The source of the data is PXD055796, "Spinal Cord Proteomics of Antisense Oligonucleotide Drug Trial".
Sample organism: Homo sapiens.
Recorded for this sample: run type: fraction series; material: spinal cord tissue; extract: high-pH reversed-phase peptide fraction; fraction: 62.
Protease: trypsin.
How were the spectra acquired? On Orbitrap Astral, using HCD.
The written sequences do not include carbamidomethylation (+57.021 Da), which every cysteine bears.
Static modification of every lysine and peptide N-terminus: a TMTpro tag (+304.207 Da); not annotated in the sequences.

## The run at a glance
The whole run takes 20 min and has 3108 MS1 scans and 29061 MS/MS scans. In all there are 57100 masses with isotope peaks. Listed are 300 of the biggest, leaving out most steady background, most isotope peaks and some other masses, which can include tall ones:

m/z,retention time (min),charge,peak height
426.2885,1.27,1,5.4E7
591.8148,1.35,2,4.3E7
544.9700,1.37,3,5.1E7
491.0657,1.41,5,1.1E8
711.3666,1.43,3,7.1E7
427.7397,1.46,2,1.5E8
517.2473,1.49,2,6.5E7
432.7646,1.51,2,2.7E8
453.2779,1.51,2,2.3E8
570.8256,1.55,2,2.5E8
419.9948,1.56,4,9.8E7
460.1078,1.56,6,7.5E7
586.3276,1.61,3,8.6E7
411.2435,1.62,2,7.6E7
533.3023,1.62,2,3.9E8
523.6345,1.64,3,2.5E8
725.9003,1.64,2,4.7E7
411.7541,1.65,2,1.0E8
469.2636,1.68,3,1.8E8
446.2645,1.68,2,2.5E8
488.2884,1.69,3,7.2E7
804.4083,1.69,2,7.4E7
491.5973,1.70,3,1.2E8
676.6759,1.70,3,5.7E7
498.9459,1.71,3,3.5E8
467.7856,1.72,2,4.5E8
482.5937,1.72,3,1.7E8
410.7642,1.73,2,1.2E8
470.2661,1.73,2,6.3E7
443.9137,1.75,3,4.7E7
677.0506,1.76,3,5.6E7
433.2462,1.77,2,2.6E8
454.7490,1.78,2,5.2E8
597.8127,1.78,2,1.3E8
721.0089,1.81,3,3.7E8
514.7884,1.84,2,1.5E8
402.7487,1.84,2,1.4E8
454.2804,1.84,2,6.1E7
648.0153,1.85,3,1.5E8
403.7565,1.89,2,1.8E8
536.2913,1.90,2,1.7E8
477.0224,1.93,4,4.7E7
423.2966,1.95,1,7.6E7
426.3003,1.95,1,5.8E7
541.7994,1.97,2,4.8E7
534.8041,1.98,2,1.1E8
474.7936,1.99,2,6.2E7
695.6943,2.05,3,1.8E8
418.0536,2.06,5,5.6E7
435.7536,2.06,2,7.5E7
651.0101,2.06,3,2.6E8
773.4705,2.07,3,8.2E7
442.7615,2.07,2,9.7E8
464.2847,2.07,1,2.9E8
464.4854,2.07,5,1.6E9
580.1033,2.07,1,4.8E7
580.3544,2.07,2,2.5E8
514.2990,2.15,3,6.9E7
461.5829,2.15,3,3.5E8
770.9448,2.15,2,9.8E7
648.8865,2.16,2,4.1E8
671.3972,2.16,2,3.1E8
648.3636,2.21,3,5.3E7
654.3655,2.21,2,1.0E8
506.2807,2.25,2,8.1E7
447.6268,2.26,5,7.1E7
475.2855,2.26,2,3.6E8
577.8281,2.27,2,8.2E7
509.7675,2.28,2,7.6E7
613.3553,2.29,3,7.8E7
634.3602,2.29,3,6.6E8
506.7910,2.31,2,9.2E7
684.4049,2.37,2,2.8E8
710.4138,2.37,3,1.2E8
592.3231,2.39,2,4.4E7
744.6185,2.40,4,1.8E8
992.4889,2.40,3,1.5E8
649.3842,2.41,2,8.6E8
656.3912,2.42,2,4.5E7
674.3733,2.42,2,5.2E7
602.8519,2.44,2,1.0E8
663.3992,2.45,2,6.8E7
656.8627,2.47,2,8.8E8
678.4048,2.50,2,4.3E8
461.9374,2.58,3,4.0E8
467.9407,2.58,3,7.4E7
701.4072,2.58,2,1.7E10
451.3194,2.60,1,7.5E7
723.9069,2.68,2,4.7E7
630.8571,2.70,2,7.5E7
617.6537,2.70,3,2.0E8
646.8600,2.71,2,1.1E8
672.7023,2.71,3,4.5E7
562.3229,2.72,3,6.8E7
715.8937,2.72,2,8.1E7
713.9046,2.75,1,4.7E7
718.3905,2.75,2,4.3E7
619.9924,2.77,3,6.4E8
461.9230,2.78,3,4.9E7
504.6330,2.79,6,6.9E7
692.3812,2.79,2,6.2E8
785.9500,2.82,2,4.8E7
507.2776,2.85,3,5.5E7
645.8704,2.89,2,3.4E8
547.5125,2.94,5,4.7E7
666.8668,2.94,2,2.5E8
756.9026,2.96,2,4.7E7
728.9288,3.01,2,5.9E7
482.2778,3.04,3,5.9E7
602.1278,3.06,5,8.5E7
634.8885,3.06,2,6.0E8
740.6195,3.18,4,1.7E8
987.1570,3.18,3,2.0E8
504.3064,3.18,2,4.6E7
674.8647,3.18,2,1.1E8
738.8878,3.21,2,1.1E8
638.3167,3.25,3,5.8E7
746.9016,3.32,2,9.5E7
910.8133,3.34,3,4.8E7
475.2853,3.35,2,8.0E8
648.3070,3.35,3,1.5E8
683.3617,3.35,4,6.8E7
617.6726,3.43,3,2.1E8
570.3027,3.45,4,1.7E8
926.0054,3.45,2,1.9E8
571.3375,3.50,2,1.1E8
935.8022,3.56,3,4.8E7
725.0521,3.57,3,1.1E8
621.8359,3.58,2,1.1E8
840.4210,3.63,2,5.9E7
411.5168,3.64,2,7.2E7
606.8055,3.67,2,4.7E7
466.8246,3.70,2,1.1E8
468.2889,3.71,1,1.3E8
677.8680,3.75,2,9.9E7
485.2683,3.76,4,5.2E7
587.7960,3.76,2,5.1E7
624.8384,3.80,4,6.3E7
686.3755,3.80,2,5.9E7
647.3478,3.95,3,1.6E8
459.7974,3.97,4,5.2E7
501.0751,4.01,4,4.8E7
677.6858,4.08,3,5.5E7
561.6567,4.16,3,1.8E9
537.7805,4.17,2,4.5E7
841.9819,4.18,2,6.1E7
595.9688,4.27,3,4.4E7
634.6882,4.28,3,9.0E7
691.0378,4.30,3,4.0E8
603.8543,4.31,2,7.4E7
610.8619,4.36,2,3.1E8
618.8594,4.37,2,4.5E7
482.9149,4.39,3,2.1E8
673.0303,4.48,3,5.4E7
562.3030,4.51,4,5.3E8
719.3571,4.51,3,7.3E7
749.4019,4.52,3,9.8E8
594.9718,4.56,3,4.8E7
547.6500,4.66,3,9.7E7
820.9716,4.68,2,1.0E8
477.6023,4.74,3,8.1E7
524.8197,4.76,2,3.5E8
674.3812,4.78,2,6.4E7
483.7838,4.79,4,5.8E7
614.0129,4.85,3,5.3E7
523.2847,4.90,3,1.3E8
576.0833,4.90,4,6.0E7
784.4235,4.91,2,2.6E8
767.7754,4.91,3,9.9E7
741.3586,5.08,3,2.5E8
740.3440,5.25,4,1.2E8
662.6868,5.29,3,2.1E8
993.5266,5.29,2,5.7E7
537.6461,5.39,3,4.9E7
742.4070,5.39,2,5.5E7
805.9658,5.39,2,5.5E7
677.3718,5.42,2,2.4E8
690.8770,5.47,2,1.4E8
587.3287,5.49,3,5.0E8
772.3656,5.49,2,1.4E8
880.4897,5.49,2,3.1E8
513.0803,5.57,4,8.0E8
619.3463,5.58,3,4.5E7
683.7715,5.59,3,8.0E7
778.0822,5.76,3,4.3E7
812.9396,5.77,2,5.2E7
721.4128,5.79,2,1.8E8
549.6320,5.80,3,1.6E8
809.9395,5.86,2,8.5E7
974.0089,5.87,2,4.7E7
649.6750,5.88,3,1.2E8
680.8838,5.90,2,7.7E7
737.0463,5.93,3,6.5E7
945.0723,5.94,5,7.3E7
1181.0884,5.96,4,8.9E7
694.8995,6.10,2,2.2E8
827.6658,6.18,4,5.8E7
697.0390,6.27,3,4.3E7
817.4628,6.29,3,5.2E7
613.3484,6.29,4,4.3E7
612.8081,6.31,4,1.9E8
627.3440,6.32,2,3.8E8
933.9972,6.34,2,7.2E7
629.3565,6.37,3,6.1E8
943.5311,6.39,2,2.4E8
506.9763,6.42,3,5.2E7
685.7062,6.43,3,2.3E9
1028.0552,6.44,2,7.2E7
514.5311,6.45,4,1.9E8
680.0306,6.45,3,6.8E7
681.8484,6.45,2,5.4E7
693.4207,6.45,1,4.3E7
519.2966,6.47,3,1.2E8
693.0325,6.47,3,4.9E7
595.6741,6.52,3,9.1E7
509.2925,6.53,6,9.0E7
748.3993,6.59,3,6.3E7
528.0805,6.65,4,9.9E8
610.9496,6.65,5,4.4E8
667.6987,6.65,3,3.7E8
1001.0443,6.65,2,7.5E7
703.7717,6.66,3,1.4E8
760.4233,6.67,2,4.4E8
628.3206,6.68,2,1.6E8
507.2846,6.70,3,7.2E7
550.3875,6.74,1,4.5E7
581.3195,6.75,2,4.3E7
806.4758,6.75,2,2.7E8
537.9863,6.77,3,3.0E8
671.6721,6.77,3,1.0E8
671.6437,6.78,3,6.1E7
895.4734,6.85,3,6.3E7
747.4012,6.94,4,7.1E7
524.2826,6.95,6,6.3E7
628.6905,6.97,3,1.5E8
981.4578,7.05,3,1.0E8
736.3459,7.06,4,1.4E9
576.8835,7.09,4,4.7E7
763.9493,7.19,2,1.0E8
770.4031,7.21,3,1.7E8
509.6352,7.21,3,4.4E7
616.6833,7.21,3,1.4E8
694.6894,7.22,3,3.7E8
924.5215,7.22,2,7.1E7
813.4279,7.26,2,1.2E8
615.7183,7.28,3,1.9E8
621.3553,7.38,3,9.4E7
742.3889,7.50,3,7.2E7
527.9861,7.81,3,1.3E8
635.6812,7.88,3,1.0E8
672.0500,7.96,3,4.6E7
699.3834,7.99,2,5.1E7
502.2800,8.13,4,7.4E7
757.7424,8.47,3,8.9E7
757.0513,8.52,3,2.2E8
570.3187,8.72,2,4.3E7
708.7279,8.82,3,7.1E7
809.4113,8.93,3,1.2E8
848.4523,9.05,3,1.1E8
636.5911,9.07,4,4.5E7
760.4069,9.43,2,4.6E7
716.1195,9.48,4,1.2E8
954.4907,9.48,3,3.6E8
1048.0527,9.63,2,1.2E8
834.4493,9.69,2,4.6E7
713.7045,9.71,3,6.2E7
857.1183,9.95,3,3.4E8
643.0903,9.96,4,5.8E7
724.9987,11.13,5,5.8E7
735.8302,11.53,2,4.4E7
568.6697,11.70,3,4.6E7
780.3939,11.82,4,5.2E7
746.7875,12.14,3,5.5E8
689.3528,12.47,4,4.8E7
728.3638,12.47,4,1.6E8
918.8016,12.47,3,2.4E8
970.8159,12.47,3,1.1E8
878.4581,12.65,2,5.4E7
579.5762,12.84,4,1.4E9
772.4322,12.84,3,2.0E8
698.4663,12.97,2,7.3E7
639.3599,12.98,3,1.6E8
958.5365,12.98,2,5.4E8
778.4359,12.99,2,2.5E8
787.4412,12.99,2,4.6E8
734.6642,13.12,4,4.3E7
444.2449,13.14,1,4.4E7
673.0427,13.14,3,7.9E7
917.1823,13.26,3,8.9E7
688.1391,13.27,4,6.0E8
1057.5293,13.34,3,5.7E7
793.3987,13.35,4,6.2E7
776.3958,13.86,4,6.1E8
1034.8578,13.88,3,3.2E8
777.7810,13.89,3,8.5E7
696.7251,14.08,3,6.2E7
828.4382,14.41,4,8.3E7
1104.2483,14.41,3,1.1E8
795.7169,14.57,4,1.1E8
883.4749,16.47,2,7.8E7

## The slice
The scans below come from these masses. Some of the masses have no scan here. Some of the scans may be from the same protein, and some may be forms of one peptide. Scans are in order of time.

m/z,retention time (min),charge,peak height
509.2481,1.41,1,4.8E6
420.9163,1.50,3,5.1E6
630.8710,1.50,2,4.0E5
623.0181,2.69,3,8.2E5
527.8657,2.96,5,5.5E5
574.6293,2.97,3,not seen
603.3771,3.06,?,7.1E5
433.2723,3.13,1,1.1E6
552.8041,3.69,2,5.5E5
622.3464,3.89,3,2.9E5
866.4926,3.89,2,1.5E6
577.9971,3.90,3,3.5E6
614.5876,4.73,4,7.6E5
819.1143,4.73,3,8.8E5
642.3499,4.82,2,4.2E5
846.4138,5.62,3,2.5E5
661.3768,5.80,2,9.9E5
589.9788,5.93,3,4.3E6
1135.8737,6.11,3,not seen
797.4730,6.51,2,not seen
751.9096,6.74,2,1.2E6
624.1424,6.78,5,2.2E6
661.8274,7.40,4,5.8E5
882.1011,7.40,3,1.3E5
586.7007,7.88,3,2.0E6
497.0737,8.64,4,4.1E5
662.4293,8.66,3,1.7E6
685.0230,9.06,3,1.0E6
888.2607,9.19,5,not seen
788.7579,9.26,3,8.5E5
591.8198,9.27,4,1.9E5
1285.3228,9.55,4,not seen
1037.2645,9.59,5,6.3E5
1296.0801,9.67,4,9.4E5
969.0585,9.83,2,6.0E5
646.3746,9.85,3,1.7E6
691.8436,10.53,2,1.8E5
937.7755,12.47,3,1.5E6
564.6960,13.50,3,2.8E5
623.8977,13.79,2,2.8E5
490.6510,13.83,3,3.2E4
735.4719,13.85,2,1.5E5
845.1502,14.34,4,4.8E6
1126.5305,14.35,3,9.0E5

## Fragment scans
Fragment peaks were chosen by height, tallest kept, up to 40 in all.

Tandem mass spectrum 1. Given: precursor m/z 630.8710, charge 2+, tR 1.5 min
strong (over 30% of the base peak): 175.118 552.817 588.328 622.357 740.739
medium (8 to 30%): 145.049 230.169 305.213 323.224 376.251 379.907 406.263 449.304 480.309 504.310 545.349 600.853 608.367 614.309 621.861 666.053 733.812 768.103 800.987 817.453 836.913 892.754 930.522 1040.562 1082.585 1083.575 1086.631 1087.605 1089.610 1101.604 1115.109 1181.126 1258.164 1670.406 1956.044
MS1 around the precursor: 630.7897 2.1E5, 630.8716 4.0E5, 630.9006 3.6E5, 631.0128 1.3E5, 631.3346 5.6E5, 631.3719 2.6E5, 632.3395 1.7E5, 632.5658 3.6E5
First choice: AQPDTLRR (confidence 98%)
Source protein: Rho-related GTP-binding protein RhoG (RHOG, P84095)
Peaks accounted for: 175.118 is y1+ +R, 545.349 is y4+ +TLR, 376.251 is b1+ +A, 504.310 is b2+ +Q, 817.453 is b5+ +PDT, 930.522 is b6+ +L, 1086.631 is b7+ +R, 621.861 is parent-H2O++, 622.357 is parent-NH3++, 305.213 is whole tag

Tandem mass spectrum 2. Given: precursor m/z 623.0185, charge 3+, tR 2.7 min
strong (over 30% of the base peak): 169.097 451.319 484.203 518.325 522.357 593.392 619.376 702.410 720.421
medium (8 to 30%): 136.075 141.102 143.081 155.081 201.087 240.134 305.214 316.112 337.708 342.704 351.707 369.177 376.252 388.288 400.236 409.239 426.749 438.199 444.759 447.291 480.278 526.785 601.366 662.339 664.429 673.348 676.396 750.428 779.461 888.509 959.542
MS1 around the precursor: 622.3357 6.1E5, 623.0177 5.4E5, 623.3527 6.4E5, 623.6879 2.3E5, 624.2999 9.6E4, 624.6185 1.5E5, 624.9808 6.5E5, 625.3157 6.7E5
First choice: AAATTPAAEDAAAK (confidence 99%)
Source protein: Neuromodulin (GAP43, P17677)
Peaks accounted for: 451.319 is y1+ +K, 522.357 is y2+ +A, 593.392 is y3+ +A, 664.429 is y4+ +A, 779.461 is y5+ +D, 376.252 is b1+ +A, 447.291 is b2+ +A, 518.325 is b3+ +A, 619.376 is b4+ +T, 720.421 is b5+ +T, 888.509 is b7+ +PA, 959.542 is b8+ +A, 601.366 is b4-H2O+, 702.410 is b5-H2O+, 141.102 is PA-CO internal, 143.081 is AA internal, 169.097 is PA internal, 201.087 is AE internal, 240.134 is PAA internal, 316.112 is AED internal, 369.177 is PAAE internal, 484.203 is PAAED internal, 305.214 is whole tag

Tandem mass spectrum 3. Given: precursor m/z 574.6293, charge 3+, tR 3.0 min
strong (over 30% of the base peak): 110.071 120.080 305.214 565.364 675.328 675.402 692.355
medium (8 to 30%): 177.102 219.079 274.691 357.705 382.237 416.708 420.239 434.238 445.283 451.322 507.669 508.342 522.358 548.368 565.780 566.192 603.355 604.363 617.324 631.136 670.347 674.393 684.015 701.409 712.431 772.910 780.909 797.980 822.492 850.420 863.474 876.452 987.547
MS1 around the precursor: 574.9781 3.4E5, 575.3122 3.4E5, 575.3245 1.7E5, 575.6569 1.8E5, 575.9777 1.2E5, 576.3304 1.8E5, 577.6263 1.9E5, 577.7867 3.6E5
First choice: R(cit)DDASCFGGK (confidence 85%)
Source protein: Splicing regulator ARVCF (ARVCF, O00192)
Peaks accounted for: 451.322 is y1+ +K, 508.342 is y2+ +G, 565.364 is y3+ +G, 712.431 is y4+ +F, 692.355 is b3+ +R(cit)DD, 850.420 is b5+ +AS, 675.328 is b3-NH3+, 416.708 is b5-H2O++, 120.080 is imm. F, 305.214 is whole tag

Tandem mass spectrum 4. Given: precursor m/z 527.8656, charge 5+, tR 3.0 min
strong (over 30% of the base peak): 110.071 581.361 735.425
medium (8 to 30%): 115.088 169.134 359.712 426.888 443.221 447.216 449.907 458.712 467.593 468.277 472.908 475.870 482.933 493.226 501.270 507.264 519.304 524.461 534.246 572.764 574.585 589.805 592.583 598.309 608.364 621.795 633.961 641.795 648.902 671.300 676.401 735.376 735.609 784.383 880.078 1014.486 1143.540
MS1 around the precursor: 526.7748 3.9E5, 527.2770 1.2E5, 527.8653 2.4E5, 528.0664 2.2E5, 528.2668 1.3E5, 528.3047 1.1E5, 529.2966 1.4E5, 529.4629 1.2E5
First choice: YLHAPDHGTPVEETLHACQR (confidence 99%)
Source protein: Aflatoxin B1 aldehyde reductase member 2 (AKR7A2, O43488)
Peaks accounted for: 534.246 is y4+, 671.300 is y5+ +H, 784.383 is y6+ +L, 443.221 is y7++ +T, 1014.486 is y8+ +E, 621.795 is y10++ +VE, 447.216 is y11+++ +P, 468.277 is b1+ +Y, 581.361 is b2+ +L, 359.712 is b3++ +H, 501.270 is b6++ +APD, 598.309 is b8++ +HG, 524.461 is parent-NH3^5, 110.071 is imm. H

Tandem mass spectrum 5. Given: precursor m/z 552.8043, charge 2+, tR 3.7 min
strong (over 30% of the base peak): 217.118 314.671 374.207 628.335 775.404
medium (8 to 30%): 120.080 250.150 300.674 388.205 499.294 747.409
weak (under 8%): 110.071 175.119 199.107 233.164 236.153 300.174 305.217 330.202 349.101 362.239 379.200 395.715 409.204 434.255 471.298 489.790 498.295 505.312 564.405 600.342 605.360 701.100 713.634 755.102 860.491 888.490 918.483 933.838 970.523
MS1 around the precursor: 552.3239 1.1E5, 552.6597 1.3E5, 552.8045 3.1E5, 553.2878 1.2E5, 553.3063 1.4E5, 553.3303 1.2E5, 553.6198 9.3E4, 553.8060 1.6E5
First choice: GHEFIPT (confidence 95%)
Source protein: Rho-associated protein kinase 1 (ROCK1, Q13464) (or a close relative)
Peaks accounted for: 217.118 is y2+ +PT, 330.202 is y3+ +I, 362.239 is b1+ +G, 499.294 is b2+ +H, 628.335 is b3+ +E, 775.404 is b4+ +F, 388.205 is b4++, 888.490 is b5+ +I, 199.107 is y2-H2O+, 379.200 is b4-H2O++, 471.298 is a2+, 600.342 is a3+, 747.409 is a4+, 860.491 is a5+, 110.071 is imm. H, 120.080 is imm. F

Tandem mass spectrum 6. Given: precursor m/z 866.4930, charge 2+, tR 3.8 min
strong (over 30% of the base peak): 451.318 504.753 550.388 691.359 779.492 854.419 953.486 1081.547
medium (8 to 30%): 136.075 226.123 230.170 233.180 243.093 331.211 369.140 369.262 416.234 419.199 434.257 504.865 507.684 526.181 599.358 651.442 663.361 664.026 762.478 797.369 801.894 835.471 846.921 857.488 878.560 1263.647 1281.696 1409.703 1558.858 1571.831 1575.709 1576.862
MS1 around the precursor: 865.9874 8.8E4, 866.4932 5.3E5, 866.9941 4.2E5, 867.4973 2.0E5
First choice: EQEYVQTVK (confidence 99%)
Source protein: Annexin A1 (ANXA1, P04083)
Peaks accounted for: 451.318 is y1+ +K, 550.388 is y2+ +V, 651.442 is y3+ +T, 779.492 is y4+ +Q, 878.560 is y5+ +V, 434.257 is b1+ +E, 691.359 is b3+ +QE, 854.419 is b4+ +Y, 953.486 is b5+ +V, 1081.547 is b6+ +Q, 1281.696 is y8-NH3+, 1263.647 is b8-H2O+, 663.361 is a3+, 857.488 is parent-H2O++, 136.075 is imm. Y

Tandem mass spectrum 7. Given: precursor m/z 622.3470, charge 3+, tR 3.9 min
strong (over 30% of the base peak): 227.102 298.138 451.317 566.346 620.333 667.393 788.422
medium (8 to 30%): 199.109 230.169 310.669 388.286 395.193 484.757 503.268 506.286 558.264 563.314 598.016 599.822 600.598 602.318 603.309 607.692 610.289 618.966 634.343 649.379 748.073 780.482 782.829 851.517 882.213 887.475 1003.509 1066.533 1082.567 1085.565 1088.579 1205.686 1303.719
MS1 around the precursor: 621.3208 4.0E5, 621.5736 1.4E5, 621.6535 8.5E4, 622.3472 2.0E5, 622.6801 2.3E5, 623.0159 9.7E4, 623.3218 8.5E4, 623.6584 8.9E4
First choice: SNGGPAPEAITDK (confidence 99%)
Source protein: Phosphoglucomutase-1 (PGM1, P36871)
Peaks accounted for: 451.317 is y1+ +K, 566.346 is y2+ +D, 667.393 is y3+ +T, 780.482 is y4+ +I, 851.517 is y5+ +A, 506.286 is b2+ +SN, 563.314 is b3+ +G, 620.333 is b4+ +G, 788.422 is b6+ +PA, 1085.565 is b9+ +PEA, 649.379 is y3-H2O+, 602.318 is b4-H2O+, 603.309 is b4-NH3+, 199.109 is PE-CO internal, 227.102 is PE internal, 298.138 is APE internal, 395.193 is PAPE internal

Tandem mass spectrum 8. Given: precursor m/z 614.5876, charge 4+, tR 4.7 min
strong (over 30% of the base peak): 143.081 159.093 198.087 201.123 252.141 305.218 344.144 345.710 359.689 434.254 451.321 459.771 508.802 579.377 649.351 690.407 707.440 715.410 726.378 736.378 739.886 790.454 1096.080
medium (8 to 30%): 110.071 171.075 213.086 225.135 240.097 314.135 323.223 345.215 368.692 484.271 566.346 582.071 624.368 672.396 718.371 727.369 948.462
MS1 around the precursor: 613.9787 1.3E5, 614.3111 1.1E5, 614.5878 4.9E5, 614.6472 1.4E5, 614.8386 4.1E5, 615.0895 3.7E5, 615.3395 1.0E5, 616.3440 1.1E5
First choice: ESQSPDTTIQ(deam)RTVQQK (confidence 85%)
Source protein: Transportin-1 (TNPO1, Q92973)
Peaks accounted for: 451.321 is y1+ +K, 579.377 is y2+ +Q, 707.440 is y3+ +Q, 434.254 is b1+ +E, 649.351 is b3+ +SQ, 736.378 is b4+ +S, 948.462 is b6+ +PD, 690.407 is y3-NH3+, 345.710 is y3-NH3++, 718.371 is b4-H2O+, 314.135 is PDT internal, 305.218 is whole tag

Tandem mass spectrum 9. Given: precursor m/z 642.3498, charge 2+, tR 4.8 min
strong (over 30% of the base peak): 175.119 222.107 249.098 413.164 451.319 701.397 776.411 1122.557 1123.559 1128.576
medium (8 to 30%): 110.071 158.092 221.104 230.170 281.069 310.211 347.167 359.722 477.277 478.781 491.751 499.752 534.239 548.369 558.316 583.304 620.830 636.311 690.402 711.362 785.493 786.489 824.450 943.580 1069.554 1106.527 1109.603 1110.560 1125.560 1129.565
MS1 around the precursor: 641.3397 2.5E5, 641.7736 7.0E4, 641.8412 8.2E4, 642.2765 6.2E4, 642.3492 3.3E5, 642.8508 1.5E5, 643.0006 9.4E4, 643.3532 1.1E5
First choice: YDGALLGDR (confidence 99%)
Source protein: Eukaryotic translation initiation factor 4H (EIF4H, Q15056)
Peaks accounted for: 175.119 is y1+ +R, 347.167 is y3+ +GD, 701.397 is y7+, 583.304 is b2+ +YD, 711.362 is b4+ +GA, 824.450 is b5+ +L, 158.092 is y1-NH3+

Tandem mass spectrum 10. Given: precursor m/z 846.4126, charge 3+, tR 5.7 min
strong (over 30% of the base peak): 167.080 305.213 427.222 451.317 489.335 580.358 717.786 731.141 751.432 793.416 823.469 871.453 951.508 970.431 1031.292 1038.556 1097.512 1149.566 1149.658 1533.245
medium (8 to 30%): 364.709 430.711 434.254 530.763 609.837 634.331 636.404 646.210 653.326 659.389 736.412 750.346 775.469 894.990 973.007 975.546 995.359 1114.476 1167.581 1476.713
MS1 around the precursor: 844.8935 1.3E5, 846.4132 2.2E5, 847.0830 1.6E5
First choice: IAFDAESEPNNSSGSM(ox)EK (confidence 99%)
Source protein: Engulfment and cell motility protein 1 (ELMO1, Q92556)
Peaks accounted for: 451.317 is y1+ +K, 580.358 is y2+ +E, 871.453 is y5+ +GSM(ox), 750.346 is y11++, 489.335 is b2+ +IA, 636.404 is b3+ +F, 751.432 is b4+ +D, 951.508 is b6+ +AE, 1038.556 is b7+ +S, 1167.581 is b8+ +E, 427.222 is y5-H2O++, 1149.566 is b8-H2O+, 305.213 is whole tag

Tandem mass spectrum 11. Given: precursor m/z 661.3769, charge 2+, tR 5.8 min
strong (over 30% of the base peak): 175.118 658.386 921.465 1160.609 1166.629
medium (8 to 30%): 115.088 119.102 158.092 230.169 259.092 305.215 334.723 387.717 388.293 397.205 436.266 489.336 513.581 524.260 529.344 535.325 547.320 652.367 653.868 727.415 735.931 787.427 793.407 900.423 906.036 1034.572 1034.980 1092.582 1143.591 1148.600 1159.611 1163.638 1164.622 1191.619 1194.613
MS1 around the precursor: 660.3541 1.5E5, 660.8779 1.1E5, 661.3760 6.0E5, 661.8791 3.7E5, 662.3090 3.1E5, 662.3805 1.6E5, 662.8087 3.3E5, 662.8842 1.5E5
First choice: MVEEQLIR (confidence 99%)
Source protein: Chondroitin sulfate proteoglycan 4 (CSPG4, Q6UVK1)
Peaks accounted for: 175.118 is y1+ +R, 529.344 is y4+ +QLI, 658.386 is y5+ +E, 787.427 is y6+ +E, 535.325 is b2+ +MV, 793.407 is b4+ +EE, 921.465 is b5+ +Q, 158.092 is y1-NH3+, 652.367 is parent-H2O++, 305.215 is whole tag

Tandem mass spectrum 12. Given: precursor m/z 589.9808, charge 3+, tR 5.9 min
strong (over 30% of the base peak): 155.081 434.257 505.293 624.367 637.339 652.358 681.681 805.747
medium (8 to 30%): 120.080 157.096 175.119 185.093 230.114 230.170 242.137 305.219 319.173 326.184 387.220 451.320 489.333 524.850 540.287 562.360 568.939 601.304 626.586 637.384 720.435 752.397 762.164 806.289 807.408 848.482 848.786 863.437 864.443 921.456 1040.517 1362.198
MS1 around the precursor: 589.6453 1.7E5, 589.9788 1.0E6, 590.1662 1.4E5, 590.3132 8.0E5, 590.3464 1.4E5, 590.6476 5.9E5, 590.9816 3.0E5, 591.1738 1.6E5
First choice: EAFPVGPEPGPPGGR (confidence 99%)
Source protein: Splicing regulator ARVCF (ARVCF, O00192)
Peaks accounted for: 175.119 is y1+ +R, 242.137 is y5++, 540.287 is y6+ +G, 637.339 is y7+ +P, 319.173 is y7++, 863.437 is y9+ +PE, 434.257 is b1+ +E, 505.293 is b2+ +A, 652.358 is b3+ +F, 848.482 is b5+ +PV, 624.367 is a3+, 155.081 is GP internal, 157.096 is VG internal, 120.080 is imm. F, 864.443 is y9+ M+1

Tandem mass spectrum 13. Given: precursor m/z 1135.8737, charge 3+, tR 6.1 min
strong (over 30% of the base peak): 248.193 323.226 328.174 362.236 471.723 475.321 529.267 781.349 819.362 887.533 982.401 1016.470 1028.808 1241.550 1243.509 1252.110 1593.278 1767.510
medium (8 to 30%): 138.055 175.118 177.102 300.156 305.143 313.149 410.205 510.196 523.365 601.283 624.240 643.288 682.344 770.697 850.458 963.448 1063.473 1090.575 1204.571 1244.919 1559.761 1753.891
First choice: no peptide assigned

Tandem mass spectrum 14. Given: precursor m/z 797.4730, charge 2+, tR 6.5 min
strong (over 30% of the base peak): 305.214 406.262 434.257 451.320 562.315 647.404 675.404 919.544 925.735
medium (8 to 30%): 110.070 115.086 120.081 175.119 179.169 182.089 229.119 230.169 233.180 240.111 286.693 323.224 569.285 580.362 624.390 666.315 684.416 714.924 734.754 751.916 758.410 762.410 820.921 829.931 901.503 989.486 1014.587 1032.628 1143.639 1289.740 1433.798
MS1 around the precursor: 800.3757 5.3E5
First choice: EQLPELEK (confidence 99%)
Source protein: Rap guanine nucleotide exchange factor 4 (RAPGEF4, Q8WZA2)
Peaks accounted for: 451.320 is y1+ +K, 580.362 is y2+ +E, 919.544 is y5+ +PEL, 1032.628 is y6+ +L, 434.257 is b1+ +E, 562.315 is b2+ +Q, 675.404 is b3+ +L, 901.503 is b5+ +PE, 1014.587 is b6+ +L, 1143.639 is b7+ +E, 406.262 is a1+, 647.404 is a3+, 305.214 is whole tag

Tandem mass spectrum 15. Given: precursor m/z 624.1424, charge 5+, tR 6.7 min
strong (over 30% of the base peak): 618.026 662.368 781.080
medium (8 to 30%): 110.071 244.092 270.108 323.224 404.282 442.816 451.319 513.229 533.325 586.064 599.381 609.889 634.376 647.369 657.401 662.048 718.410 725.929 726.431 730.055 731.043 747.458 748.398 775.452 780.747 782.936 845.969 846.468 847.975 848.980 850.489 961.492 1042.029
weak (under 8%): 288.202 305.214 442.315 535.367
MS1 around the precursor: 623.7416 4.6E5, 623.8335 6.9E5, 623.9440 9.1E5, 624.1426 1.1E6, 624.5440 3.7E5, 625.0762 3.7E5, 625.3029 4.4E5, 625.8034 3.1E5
First choice: VEELPGDSGVEFTHDESVKK picked at isotope +2 (confidence 99%)
Source protein: F-box only protein 2 (FBXO2, Q9UK22)
Peaks accounted for: 451.319 is y1+ +K, 442.315 is y2++ +K, 535.367 is y4++ +SV, 657.401 is y6++ +DE, 725.929 is y7++ +H, 748.398 is y15+++, 780.747 is y16+++ +P, 404.282 is b1+ +V, 533.325 is b2+ +E, 662.368 is b3+ +E, 775.452 is b4+ +L, 634.376 is a3+, 747.458 is a4+, 270.108 is PGD internal, 513.229 is PGDSGV internal, 110.071 is imm. H, 305.214 is whole tag, 442.816 is y2++ M+1, 726.431 is y7++ M+1, 781.080 is y16+++ M+1

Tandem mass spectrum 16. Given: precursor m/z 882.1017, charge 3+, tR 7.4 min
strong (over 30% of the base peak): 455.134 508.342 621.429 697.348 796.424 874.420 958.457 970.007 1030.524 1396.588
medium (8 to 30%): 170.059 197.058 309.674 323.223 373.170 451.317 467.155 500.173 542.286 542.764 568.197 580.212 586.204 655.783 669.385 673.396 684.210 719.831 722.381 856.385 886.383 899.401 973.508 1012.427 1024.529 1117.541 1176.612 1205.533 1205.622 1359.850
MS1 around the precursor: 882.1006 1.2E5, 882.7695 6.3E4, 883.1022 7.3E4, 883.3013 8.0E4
First choice: FDYSGVGSSDGNSEESTLGK (confidence 90%)
Source protein: Palmitoyl-protein thioesterase ABHD10, mitochondrial (ABHD10, Q9NUJ1)
Peaks accounted for: 451.317 is y1+ +K, 508.342 is y2+ +G, 621.429 is y3+ +L, 874.420 is b5+, 973.508 is b6+ +V, 1030.524 is b7+ +G, 1117.541 is b8+ +S

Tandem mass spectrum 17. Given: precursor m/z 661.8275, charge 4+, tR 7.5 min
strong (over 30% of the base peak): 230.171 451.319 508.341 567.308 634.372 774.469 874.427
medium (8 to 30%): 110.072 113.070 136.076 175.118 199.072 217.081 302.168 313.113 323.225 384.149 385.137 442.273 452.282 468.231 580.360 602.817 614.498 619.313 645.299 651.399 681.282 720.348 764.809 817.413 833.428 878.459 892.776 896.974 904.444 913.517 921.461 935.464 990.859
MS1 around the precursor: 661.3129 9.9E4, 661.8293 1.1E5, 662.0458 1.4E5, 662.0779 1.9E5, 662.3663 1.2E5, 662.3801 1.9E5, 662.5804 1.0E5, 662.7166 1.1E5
The same neutral mass as scan 16, at another charge and at about the same time. Recurring here: scan 16's b5+, y1+ and y2+.
First choice: FDYSGVGSSDGNSEESTLGK (confidence 90%)
Source protein: Palmitoyl-protein thioesterase ABHD10, mitochondrial (ABHD10, Q9NUJ1)
Peaks accounted for: 451.319 is y1+ +K, 508.341 is y2+ +G, 452.282 is b1+ +F, 567.308 is b2+ +D, 817.413 is b4+ +YS, 874.427 is b5+ +G, 136.076 is imm. Y

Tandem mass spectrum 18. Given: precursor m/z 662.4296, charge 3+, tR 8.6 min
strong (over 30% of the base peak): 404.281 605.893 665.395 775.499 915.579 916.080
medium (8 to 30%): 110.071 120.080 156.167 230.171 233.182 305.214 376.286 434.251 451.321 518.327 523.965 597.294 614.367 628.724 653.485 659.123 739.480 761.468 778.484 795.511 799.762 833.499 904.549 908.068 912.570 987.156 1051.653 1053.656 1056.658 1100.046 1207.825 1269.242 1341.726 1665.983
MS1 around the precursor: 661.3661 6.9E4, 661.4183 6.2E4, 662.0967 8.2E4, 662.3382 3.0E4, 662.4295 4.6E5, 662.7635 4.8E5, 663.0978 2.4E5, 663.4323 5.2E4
First choice: VNFLKPNLK (confidence 99%)
Source protein: Phosphatidylinositide phosphatase SAC2 (INPP5F, Q9Y2H2)
Peaks accounted for: 451.321 is y1+ +K, 775.499 is y4+ +PNL, 404.281 is b1+ +V, 518.327 is b2+ +N, 665.395 is b3+ +F, 778.484 is b4+ +L, 605.893 is b5++ +K, 376.286 is a1+, 120.080 is imm. F, 305.214 is whole tag

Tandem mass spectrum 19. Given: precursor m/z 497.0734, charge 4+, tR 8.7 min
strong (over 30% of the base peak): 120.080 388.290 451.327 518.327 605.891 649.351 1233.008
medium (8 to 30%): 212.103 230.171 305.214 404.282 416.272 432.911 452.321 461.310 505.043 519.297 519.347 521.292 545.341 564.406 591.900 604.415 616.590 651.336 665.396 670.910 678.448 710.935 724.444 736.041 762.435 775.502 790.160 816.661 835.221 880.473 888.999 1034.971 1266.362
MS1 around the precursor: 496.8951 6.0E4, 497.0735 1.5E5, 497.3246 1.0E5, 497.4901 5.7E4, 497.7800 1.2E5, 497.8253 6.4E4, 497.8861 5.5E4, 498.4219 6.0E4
Same neutral mass as scan 18, at another charge and at about the same time. Recurring here: scan 18's b1+, b2+, b3+, b5++, y1+ and y4+.
First choice: VNFLKPNLK (confidence 99%)
Source protein: Phosphatidylinositide phosphatase SAC2 (INPP5F, Q9Y2H2)
Peaks accounted for: 451.327 is y1+ +K, 564.406 is y2+ +L, 678.448 is y3+ +N, 775.502 is y4+ +P, 404.282 is b1+ +V, 518.327 is b2+ +N, 665.396 is b3+ +F, 605.891 is b5++ +LK, 120.080 is imm. F, 305.214 is whole tag

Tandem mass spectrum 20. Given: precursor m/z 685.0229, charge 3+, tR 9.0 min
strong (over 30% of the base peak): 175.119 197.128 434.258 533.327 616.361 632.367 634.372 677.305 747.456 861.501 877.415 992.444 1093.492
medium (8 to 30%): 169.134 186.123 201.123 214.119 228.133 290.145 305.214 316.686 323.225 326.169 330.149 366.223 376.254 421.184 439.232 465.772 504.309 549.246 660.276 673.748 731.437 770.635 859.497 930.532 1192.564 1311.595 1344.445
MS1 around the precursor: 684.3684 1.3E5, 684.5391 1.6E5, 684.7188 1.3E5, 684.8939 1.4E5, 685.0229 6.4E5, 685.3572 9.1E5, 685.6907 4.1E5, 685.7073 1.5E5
First choice: EVTINVTDSIQQMDR (confidence 99%)
Source protein: Brain and acute leukemia cytoplasmic protein (BAALC, Q8WXS3)
Peaks accounted for: 175.119 is y1+ +R, 290.145 is y2+ +D, 421.184 is y3+ +M, 549.246 is y4+ +Q, 677.305 is y5+ +Q, 877.415 is y7+ +SI, 992.444 is y8+ +D, 1093.492 is y9+ +T, 1192.564 is y10+ +V, 434.258 is b1+ +E, 533.327 is b2+ +V, 634.372 is b3+ +T, 747.456 is b4+ +I, 861.501 is b5+ +N, 660.276 is y5-NH3+, 330.149 is y5-H2O++, 616.361 is b3-H2O+, 186.123 is NV-CO internal, 201.123 is VT internal, 214.119 is NV internal, 228.133 is IN internal, 305.214 is whole tag

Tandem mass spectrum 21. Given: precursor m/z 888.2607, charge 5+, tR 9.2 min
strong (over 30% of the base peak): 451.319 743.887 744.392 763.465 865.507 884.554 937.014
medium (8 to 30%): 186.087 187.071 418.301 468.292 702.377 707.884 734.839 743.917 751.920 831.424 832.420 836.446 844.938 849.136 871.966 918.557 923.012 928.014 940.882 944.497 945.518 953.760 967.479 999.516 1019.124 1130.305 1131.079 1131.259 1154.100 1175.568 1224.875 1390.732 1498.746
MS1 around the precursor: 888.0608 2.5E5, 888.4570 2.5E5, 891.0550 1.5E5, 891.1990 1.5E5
First choice: YTLENKEEGSLSDTEADAVSGQLPDPTTNPSAGK picked at isotope +3 (confidence 55%)
Source protein: Leucine-rich repeat-containing protein 47 (LRRC47, Q8N1G4), if the peptide is right
Peaks accounted for: 451.319 is y1+ +K, 763.465 is y5+, 743.917 is b7++, 937.014 is b11++, 871.966 is b10-NH3++, 928.014 is b11-H2O++

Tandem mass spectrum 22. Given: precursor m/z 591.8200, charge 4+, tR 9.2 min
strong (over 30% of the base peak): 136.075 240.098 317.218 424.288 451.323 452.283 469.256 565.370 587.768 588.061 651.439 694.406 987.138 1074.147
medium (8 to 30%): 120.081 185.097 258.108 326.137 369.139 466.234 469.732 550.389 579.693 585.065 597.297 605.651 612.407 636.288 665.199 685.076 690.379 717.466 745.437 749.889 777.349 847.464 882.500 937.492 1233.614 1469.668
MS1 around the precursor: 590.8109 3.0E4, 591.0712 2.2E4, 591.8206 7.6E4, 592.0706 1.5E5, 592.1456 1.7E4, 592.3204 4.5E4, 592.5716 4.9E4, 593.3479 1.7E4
Relative to scan 6, this peptide measures about 632.28 Da heavier. The peaks in common include scan 6's y1+, y2+ and y3+.
First choice: FIENEEQEYVQTVK (confidence 99%)
Source protein: Annexin A1 (ANXA1, P04083)
Peaks accounted for: 451.323 is y1+ +K, 550.389 is y2+ +V, 651.439 is y3+ +T, 452.283 is b1+ +F, 565.370 is b2+ +I, 694.406 is b3+ +E, 937.492 is b5+ +NE, 317.218 is y3-H2O++, 1469.668 is b9-NH3+, 424.288 is a1+, 240.098 is EQ-H2O internal, 258.108 is EQ internal, 120.081 is imm. F, 136.075 is imm. Y

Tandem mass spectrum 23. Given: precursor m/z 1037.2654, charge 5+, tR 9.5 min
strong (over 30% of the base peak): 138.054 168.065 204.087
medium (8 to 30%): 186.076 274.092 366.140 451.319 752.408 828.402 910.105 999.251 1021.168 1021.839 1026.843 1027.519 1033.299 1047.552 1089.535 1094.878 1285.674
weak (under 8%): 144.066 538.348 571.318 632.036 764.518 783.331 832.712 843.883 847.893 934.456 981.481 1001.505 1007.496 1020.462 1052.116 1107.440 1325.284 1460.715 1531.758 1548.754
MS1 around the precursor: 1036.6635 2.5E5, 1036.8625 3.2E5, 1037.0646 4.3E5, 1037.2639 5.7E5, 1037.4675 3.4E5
First choice: unknown

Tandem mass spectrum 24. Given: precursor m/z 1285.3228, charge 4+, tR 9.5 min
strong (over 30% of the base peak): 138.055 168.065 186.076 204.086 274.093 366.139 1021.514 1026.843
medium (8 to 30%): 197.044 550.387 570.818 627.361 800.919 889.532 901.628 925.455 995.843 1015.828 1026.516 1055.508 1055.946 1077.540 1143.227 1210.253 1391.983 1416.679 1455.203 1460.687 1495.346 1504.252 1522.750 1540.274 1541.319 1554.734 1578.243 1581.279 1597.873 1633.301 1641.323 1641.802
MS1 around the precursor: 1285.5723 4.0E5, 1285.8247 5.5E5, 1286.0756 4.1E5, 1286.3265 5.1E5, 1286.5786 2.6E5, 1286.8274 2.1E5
First choice: DGSIVIHNLDYSDN(HexNAc4Hex5Fuc1NeuAc1)GTFTCDVK (confidence 90%)
Source protein: Myelin protein P0 (MPZ, P25189)
Peaks accounted for: 550.387 is y2+ +VK, 1460.687 is y10+, 889.532 is b6+, 570.818 is b8++ +HN, 627.361 is b9++ +L, 800.919 is b12-H2O++, 138.055 is oxonium HexNAc fragment, 168.065 is oxonium HexNAc-2H2O, 186.076 is oxonium HexNAc-H2O, 204.086 is oxonium HexNAc, 274.093 is oxonium NeuAc-H2O, 366.139 is oxonium HexHexNAc, 1026.843 is Y0+++, 1143.227 is Y1+Fuc+++, 1641.323 is Y1++

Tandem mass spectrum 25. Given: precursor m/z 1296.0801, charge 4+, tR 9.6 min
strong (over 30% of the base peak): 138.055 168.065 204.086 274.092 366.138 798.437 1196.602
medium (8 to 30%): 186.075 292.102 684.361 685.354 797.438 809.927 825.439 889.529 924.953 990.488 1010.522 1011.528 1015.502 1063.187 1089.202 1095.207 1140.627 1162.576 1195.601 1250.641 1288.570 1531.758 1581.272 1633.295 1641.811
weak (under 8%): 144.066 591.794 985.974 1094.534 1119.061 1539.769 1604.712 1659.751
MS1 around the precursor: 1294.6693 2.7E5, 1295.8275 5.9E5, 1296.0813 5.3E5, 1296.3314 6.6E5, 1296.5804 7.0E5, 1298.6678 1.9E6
First choice: not identified

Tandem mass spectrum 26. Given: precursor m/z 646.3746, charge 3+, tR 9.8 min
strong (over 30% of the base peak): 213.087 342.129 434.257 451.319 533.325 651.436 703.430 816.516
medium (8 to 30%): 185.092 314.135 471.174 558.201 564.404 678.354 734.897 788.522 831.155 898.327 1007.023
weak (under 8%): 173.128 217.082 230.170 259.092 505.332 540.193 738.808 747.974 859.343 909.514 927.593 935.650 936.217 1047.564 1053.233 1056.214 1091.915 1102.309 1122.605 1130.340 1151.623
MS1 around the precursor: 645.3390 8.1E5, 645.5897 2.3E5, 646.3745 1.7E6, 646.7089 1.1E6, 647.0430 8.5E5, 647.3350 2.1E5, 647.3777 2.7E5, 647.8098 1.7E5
First choice: EVLGLPDEESIK (confidence 99%)
Source protein: ABC-type organic anion transporter ABCA8 (ABCA8, O94911)
Peaks accounted for: 451.319 is y1+ +K, 564.404 is y2+ +I, 651.436 is y3+ +S, 909.514 is y5+ +EE, 434.257 is b1+ +E, 533.325 is b2+ +V, 703.430 is b4+ +LG, 816.516 is b5+ +L, 505.332 is a2+, 788.522 is a5+, 185.092 is PD-CO internal, 213.087 is PD internal, 217.082 is ES internal, 259.092 is EE internal, 342.129 is PDE internal, 471.174 is PDEE internal, 558.201 is PDEES internal

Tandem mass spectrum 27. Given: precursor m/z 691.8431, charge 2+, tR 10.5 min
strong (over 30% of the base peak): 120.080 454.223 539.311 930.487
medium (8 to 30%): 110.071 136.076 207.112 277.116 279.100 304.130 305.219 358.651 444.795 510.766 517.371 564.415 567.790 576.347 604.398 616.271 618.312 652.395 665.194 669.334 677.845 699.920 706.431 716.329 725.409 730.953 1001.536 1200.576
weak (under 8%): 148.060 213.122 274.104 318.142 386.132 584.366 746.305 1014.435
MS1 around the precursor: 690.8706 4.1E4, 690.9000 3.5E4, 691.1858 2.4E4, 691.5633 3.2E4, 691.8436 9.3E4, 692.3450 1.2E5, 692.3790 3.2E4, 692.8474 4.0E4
First choice: YALYDASFE (confidence 98%)
Source protein: Destrin (DSTN, P60981)
Peaks accounted for: 148.060 is y1+ +E, 539.311 is b2+ +YA, 652.395 is b3+ +L, 930.487 is b5+ +YD, 1001.536 is b6+ +A, 277.116 is y2-H2O+, 274.104 is DAS internal, 120.080 is imm. F, 136.076 is imm. Y

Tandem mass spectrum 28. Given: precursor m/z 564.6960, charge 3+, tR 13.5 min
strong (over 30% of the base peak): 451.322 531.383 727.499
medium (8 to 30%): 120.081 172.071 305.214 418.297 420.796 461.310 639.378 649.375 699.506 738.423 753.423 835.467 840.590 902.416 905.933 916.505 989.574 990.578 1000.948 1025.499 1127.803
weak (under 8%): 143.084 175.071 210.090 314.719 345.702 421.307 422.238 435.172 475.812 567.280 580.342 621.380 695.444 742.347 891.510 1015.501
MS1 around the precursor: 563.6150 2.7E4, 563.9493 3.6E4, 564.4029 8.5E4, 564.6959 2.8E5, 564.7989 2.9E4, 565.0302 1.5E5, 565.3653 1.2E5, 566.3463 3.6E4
First choice: LIPVLVNGMK (confidence 99%)
Source protein: Transportin-1 (TNPO1, Q92973)
Peaks accounted for: 451.322 is y1+ +K, 639.378 is y3+ +GM, 753.423 is y4+ +N, 418.297 is b1+ +L, 531.383 is b2+ +I, 727.499 is b4+ +PV, 840.590 is b5+ +L, 835.467 is y5-NH3+, 699.506 is a4+, 172.071 is NG internal, 580.342 is PVLVNG internal, 305.214 is whole tag

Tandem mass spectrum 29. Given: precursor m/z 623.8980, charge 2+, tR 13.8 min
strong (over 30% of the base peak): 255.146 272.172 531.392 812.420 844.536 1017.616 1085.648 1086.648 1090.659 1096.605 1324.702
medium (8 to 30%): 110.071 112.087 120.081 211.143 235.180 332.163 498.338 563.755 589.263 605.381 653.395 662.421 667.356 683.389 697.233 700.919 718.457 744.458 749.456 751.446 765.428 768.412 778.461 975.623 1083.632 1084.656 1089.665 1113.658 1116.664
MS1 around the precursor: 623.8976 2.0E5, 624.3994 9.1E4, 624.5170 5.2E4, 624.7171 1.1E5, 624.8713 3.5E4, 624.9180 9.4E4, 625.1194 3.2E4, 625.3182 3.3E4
First choice: LLMSLLPR (confidence 98%)
Source protein: Adenylate cyclase type 1 (ADCY1, Q08828)
Peaks accounted for: 272.172 is y2+ +PR, 498.338 is y4+ +LL, 531.392 is b2+ +LL, 662.421 is b3+ +M, 749.456 is b4+ +S, 975.623 is b6+ +LL, 255.146 is y2-NH3+, 844.536 is b5-H2O+, 332.163 is LMS internal, 112.087 is imm. R-NH3

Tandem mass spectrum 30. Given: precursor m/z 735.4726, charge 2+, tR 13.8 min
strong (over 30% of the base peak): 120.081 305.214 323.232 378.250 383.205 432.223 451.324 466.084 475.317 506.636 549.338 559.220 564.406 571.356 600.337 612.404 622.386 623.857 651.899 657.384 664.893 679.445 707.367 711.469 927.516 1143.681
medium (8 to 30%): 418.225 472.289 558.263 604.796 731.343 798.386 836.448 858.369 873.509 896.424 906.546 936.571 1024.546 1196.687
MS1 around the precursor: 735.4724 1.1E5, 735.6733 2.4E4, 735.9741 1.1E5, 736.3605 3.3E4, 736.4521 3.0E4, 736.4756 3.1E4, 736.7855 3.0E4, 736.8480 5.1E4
First choice: PPLFFLK (confidence 95%)
Source protein: ABC-type organic anion transporter ABCA8 (ABCA8, O94911) (or a close relative)
Peaks accounted for: 451.324 is y1+ +K, 564.406 is y2+ +L, 711.469 is y3+ +F, 612.404 is b3+ +PPL, 906.546 is b5+ +FF, 120.081 is imm. F, 305.214 is whole tag

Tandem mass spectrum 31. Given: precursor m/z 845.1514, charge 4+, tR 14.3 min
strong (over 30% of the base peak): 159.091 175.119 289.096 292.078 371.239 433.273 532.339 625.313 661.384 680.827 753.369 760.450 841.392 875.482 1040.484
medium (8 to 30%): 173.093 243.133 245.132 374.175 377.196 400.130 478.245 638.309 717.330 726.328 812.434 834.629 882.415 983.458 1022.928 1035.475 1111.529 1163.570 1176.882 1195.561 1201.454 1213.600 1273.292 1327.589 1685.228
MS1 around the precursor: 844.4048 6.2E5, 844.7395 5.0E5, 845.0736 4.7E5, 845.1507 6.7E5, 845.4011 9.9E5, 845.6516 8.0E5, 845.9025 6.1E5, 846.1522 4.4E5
First choice: QVEVDCQQCMLEILDTAGTEQFTAMR (confidence 99%)
Source protein: Ras-related protein Rap-1A (RAP1A, P62834)
Peaks accounted for: 175.119 is y1+ +R, 377.196 is y3+ +AM, 478.245 is y4+ +T, 625.313 is y5+ +F, 753.369 is y6+ +Q, 882.415 is y7+ +E, 983.458 is y8+ +T, 1040.484 is y9+ +G, 1111.529 is y10+ +A, 1327.589 is y12+ +DT, 433.273 is b1+ +Q, 532.339 is b2+ +V, 661.384 is b3+ +E, 760.450 is b4+ +V, 875.482 is b5+ +D, 1163.570 is b7+ +CQ, 1035.475 is y18-NH3++, 173.093 is TA internal, 243.133 is LE internal, 245.132 is ML internal, 289.096 is CQ internal, 292.078 is CM internal, 374.175 is MLE internal

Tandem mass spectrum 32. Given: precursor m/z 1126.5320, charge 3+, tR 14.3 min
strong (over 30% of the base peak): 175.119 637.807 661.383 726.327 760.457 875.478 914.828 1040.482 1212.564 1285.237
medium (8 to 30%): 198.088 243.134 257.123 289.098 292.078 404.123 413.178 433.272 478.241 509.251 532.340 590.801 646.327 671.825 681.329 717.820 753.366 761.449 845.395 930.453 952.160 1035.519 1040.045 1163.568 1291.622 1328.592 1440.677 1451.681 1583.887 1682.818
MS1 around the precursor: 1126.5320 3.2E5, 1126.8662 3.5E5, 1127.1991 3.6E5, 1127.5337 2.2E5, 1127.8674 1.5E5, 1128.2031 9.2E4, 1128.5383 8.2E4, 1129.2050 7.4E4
The same neutral mass as scan 31, in a different charge state and at about the same time. The peaks in common include that scan's b3+, b4+, b5+, b7+, y1+, y4+, y6+ and y9+.
First choice: QVEVDCQQCMLEILDTAGTEQFTAMR (confidence 99%)
Source protein: Ras-related protein Rap-1A (RAP1A, P62834)
Peaks accounted for: 175.119 is y1+ +R, 478.241 is y4+ +TAM, 753.366 is y6+ +QF, 1040.482 is y9+ +GTE, 1212.564 is y11+ +TA, 1440.677 is y13+ +LD, 1682.818 is y15+ +EI, 433.272 is b1+ +Q, 532.340 is b2+ +V, 661.383 is b3+ +E, 760.457 is b4+ +V, 875.478 is b5+ +D, 1035.519 is b6+ +C, 1163.568 is b7+ +Q, 1291.622 is b8+ +Q, 243.134 is LE internal, 257.123 is QQ internal, 289.098 is CQ internal, 292.078 is CM internal, 404.123 is DCQ internal

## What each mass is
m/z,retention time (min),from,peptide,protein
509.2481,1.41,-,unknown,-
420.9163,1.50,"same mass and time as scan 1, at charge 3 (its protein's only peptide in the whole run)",AQPDTLRR,RHOG (rests on one peptide)
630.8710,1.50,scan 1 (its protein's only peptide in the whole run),AQPDTLRR,RHOG (rests on one peptide)
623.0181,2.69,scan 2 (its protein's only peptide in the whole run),AAATTPAAEDAAAK,GAP43 (rests on one peptide)
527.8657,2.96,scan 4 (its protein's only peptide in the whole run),YLHAPDHGTPVEETLHACQR,AKR7A2 (rests on one peptide)
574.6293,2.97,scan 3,R(cit)DDASCFGGK,ARVCF
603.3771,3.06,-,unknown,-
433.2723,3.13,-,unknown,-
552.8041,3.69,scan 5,GHEFIPT,ROCK1 (or a close relative)
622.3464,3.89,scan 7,SNGGPAPEAITDK,PGM1
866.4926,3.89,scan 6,EQEYVQTVK,ANXA1
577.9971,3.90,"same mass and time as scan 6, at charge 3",EQEYVQTVK,ANXA1
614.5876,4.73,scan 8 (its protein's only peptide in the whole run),ESQSPDTTIQ(deam)RTVQQK,TNPO1 (rests on one peptide)
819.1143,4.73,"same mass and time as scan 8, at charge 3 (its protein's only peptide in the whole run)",ESQSPDTTIQ(deam)RTVQQK,TNPO1 (rests on one peptide)
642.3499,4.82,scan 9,YDGALLGDR,EIF4H
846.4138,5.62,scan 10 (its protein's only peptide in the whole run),IAFDAESEPNNSSGSM(ox)EK,ELMO1 (rests on one peptide)
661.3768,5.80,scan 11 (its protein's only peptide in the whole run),MVEEQLIR,CSPG4 (rests on one peptide)
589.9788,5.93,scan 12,EAFPVGPEPGPPGGR,ARVCF
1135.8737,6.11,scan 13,unknown,-
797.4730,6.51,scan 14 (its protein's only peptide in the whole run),EQLPELEK,RAPGEF4 (rests on one peptide)
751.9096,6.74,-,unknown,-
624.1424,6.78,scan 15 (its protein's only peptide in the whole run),VEELPGDSGVEFTHDESVKK picked at isotope +2,FBXO2 (rests on one peptide)
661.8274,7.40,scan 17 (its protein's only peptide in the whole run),FDYSGVGSSDGNSEESTLGK,ABHD10 (rests on one peptide)
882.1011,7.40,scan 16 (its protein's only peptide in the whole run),FDYSGVGSSDGNSEESTLGK,ABHD10 (rests on one peptide)
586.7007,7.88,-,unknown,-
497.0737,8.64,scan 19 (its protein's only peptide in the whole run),VNFLKPNLK,INPP5F (rests on one peptide)
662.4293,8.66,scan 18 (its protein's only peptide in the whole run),VNFLKPNLK,INPP5F (rests on one peptide)
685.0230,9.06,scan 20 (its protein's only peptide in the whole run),EVTINVTDSIQQMDR,BAALC (rests on one peptide)
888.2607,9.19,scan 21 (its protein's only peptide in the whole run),YTLENKEEGSLSDTEADAVSGQLPDPTTNPSAGK picked at isotope +3 (uncertain),"LRRC47, if the peptide is right (rests on one peptide)"
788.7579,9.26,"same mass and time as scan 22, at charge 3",FIENEEQEYVQTVK,ANXA1
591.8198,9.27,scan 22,FIENEEQEYVQTVK,ANXA1
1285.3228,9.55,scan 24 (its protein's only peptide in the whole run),DGSIVIHNLDYSDN(HexNAc4Hex5Fuc1NeuAc1)GTFTCDVK,MPZ (rests on one peptide)
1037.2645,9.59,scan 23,unknown,-
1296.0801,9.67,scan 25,unknown,-
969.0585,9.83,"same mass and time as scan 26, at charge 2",EVLGLPDEESIK,ABCA8
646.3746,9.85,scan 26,EVLGLPDEESIK,ABCA8
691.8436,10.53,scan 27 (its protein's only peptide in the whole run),YALYDASFE,DSTN (rests on one peptide)
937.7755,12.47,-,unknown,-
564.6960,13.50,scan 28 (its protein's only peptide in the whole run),LIPVLVNGMK,TNPO1 (rests on one peptide)
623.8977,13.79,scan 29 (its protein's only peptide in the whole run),LLMSLLPR,ADCY1 (rests on one peptide)
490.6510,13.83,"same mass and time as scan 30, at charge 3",PPLFFLK,ABCA8 (or a close relative)
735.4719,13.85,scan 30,PPLFFLK,ABCA8 (or a close relative)
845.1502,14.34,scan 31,QVEVDCQQCMLEILDTAGTEQFTAMR,RAP1A
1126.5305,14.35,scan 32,QVEVDCQQCMLEILDTAGTEQFTAMR,RAP1A

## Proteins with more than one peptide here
- Scans 3 and 12: 2 peptides of Splicing regulator ARVCF (ARVCF, O00192). These scans cover residues 234-248 and 611-620 of its 962 residues.
- Scans 6 and 22: 2 peptides of Annexin A1 (ANXA1, P04083). These scans cover residues 13-26 of its 346 residues.
- Scans 8 and 28: 2 peptides of Transportin-1 (TNPO1, Q92973). These scans cover residues 29-44 and 308-317 of its 898 residues.
- Scans 26 and 30: 2 peptides of ABC-type organic anion transporter ABCA8 (ABCA8, O94911). These scans cover residues 103-114 and 432-438 of its 1621 residues. 1 of the peptides could also come from a close relative.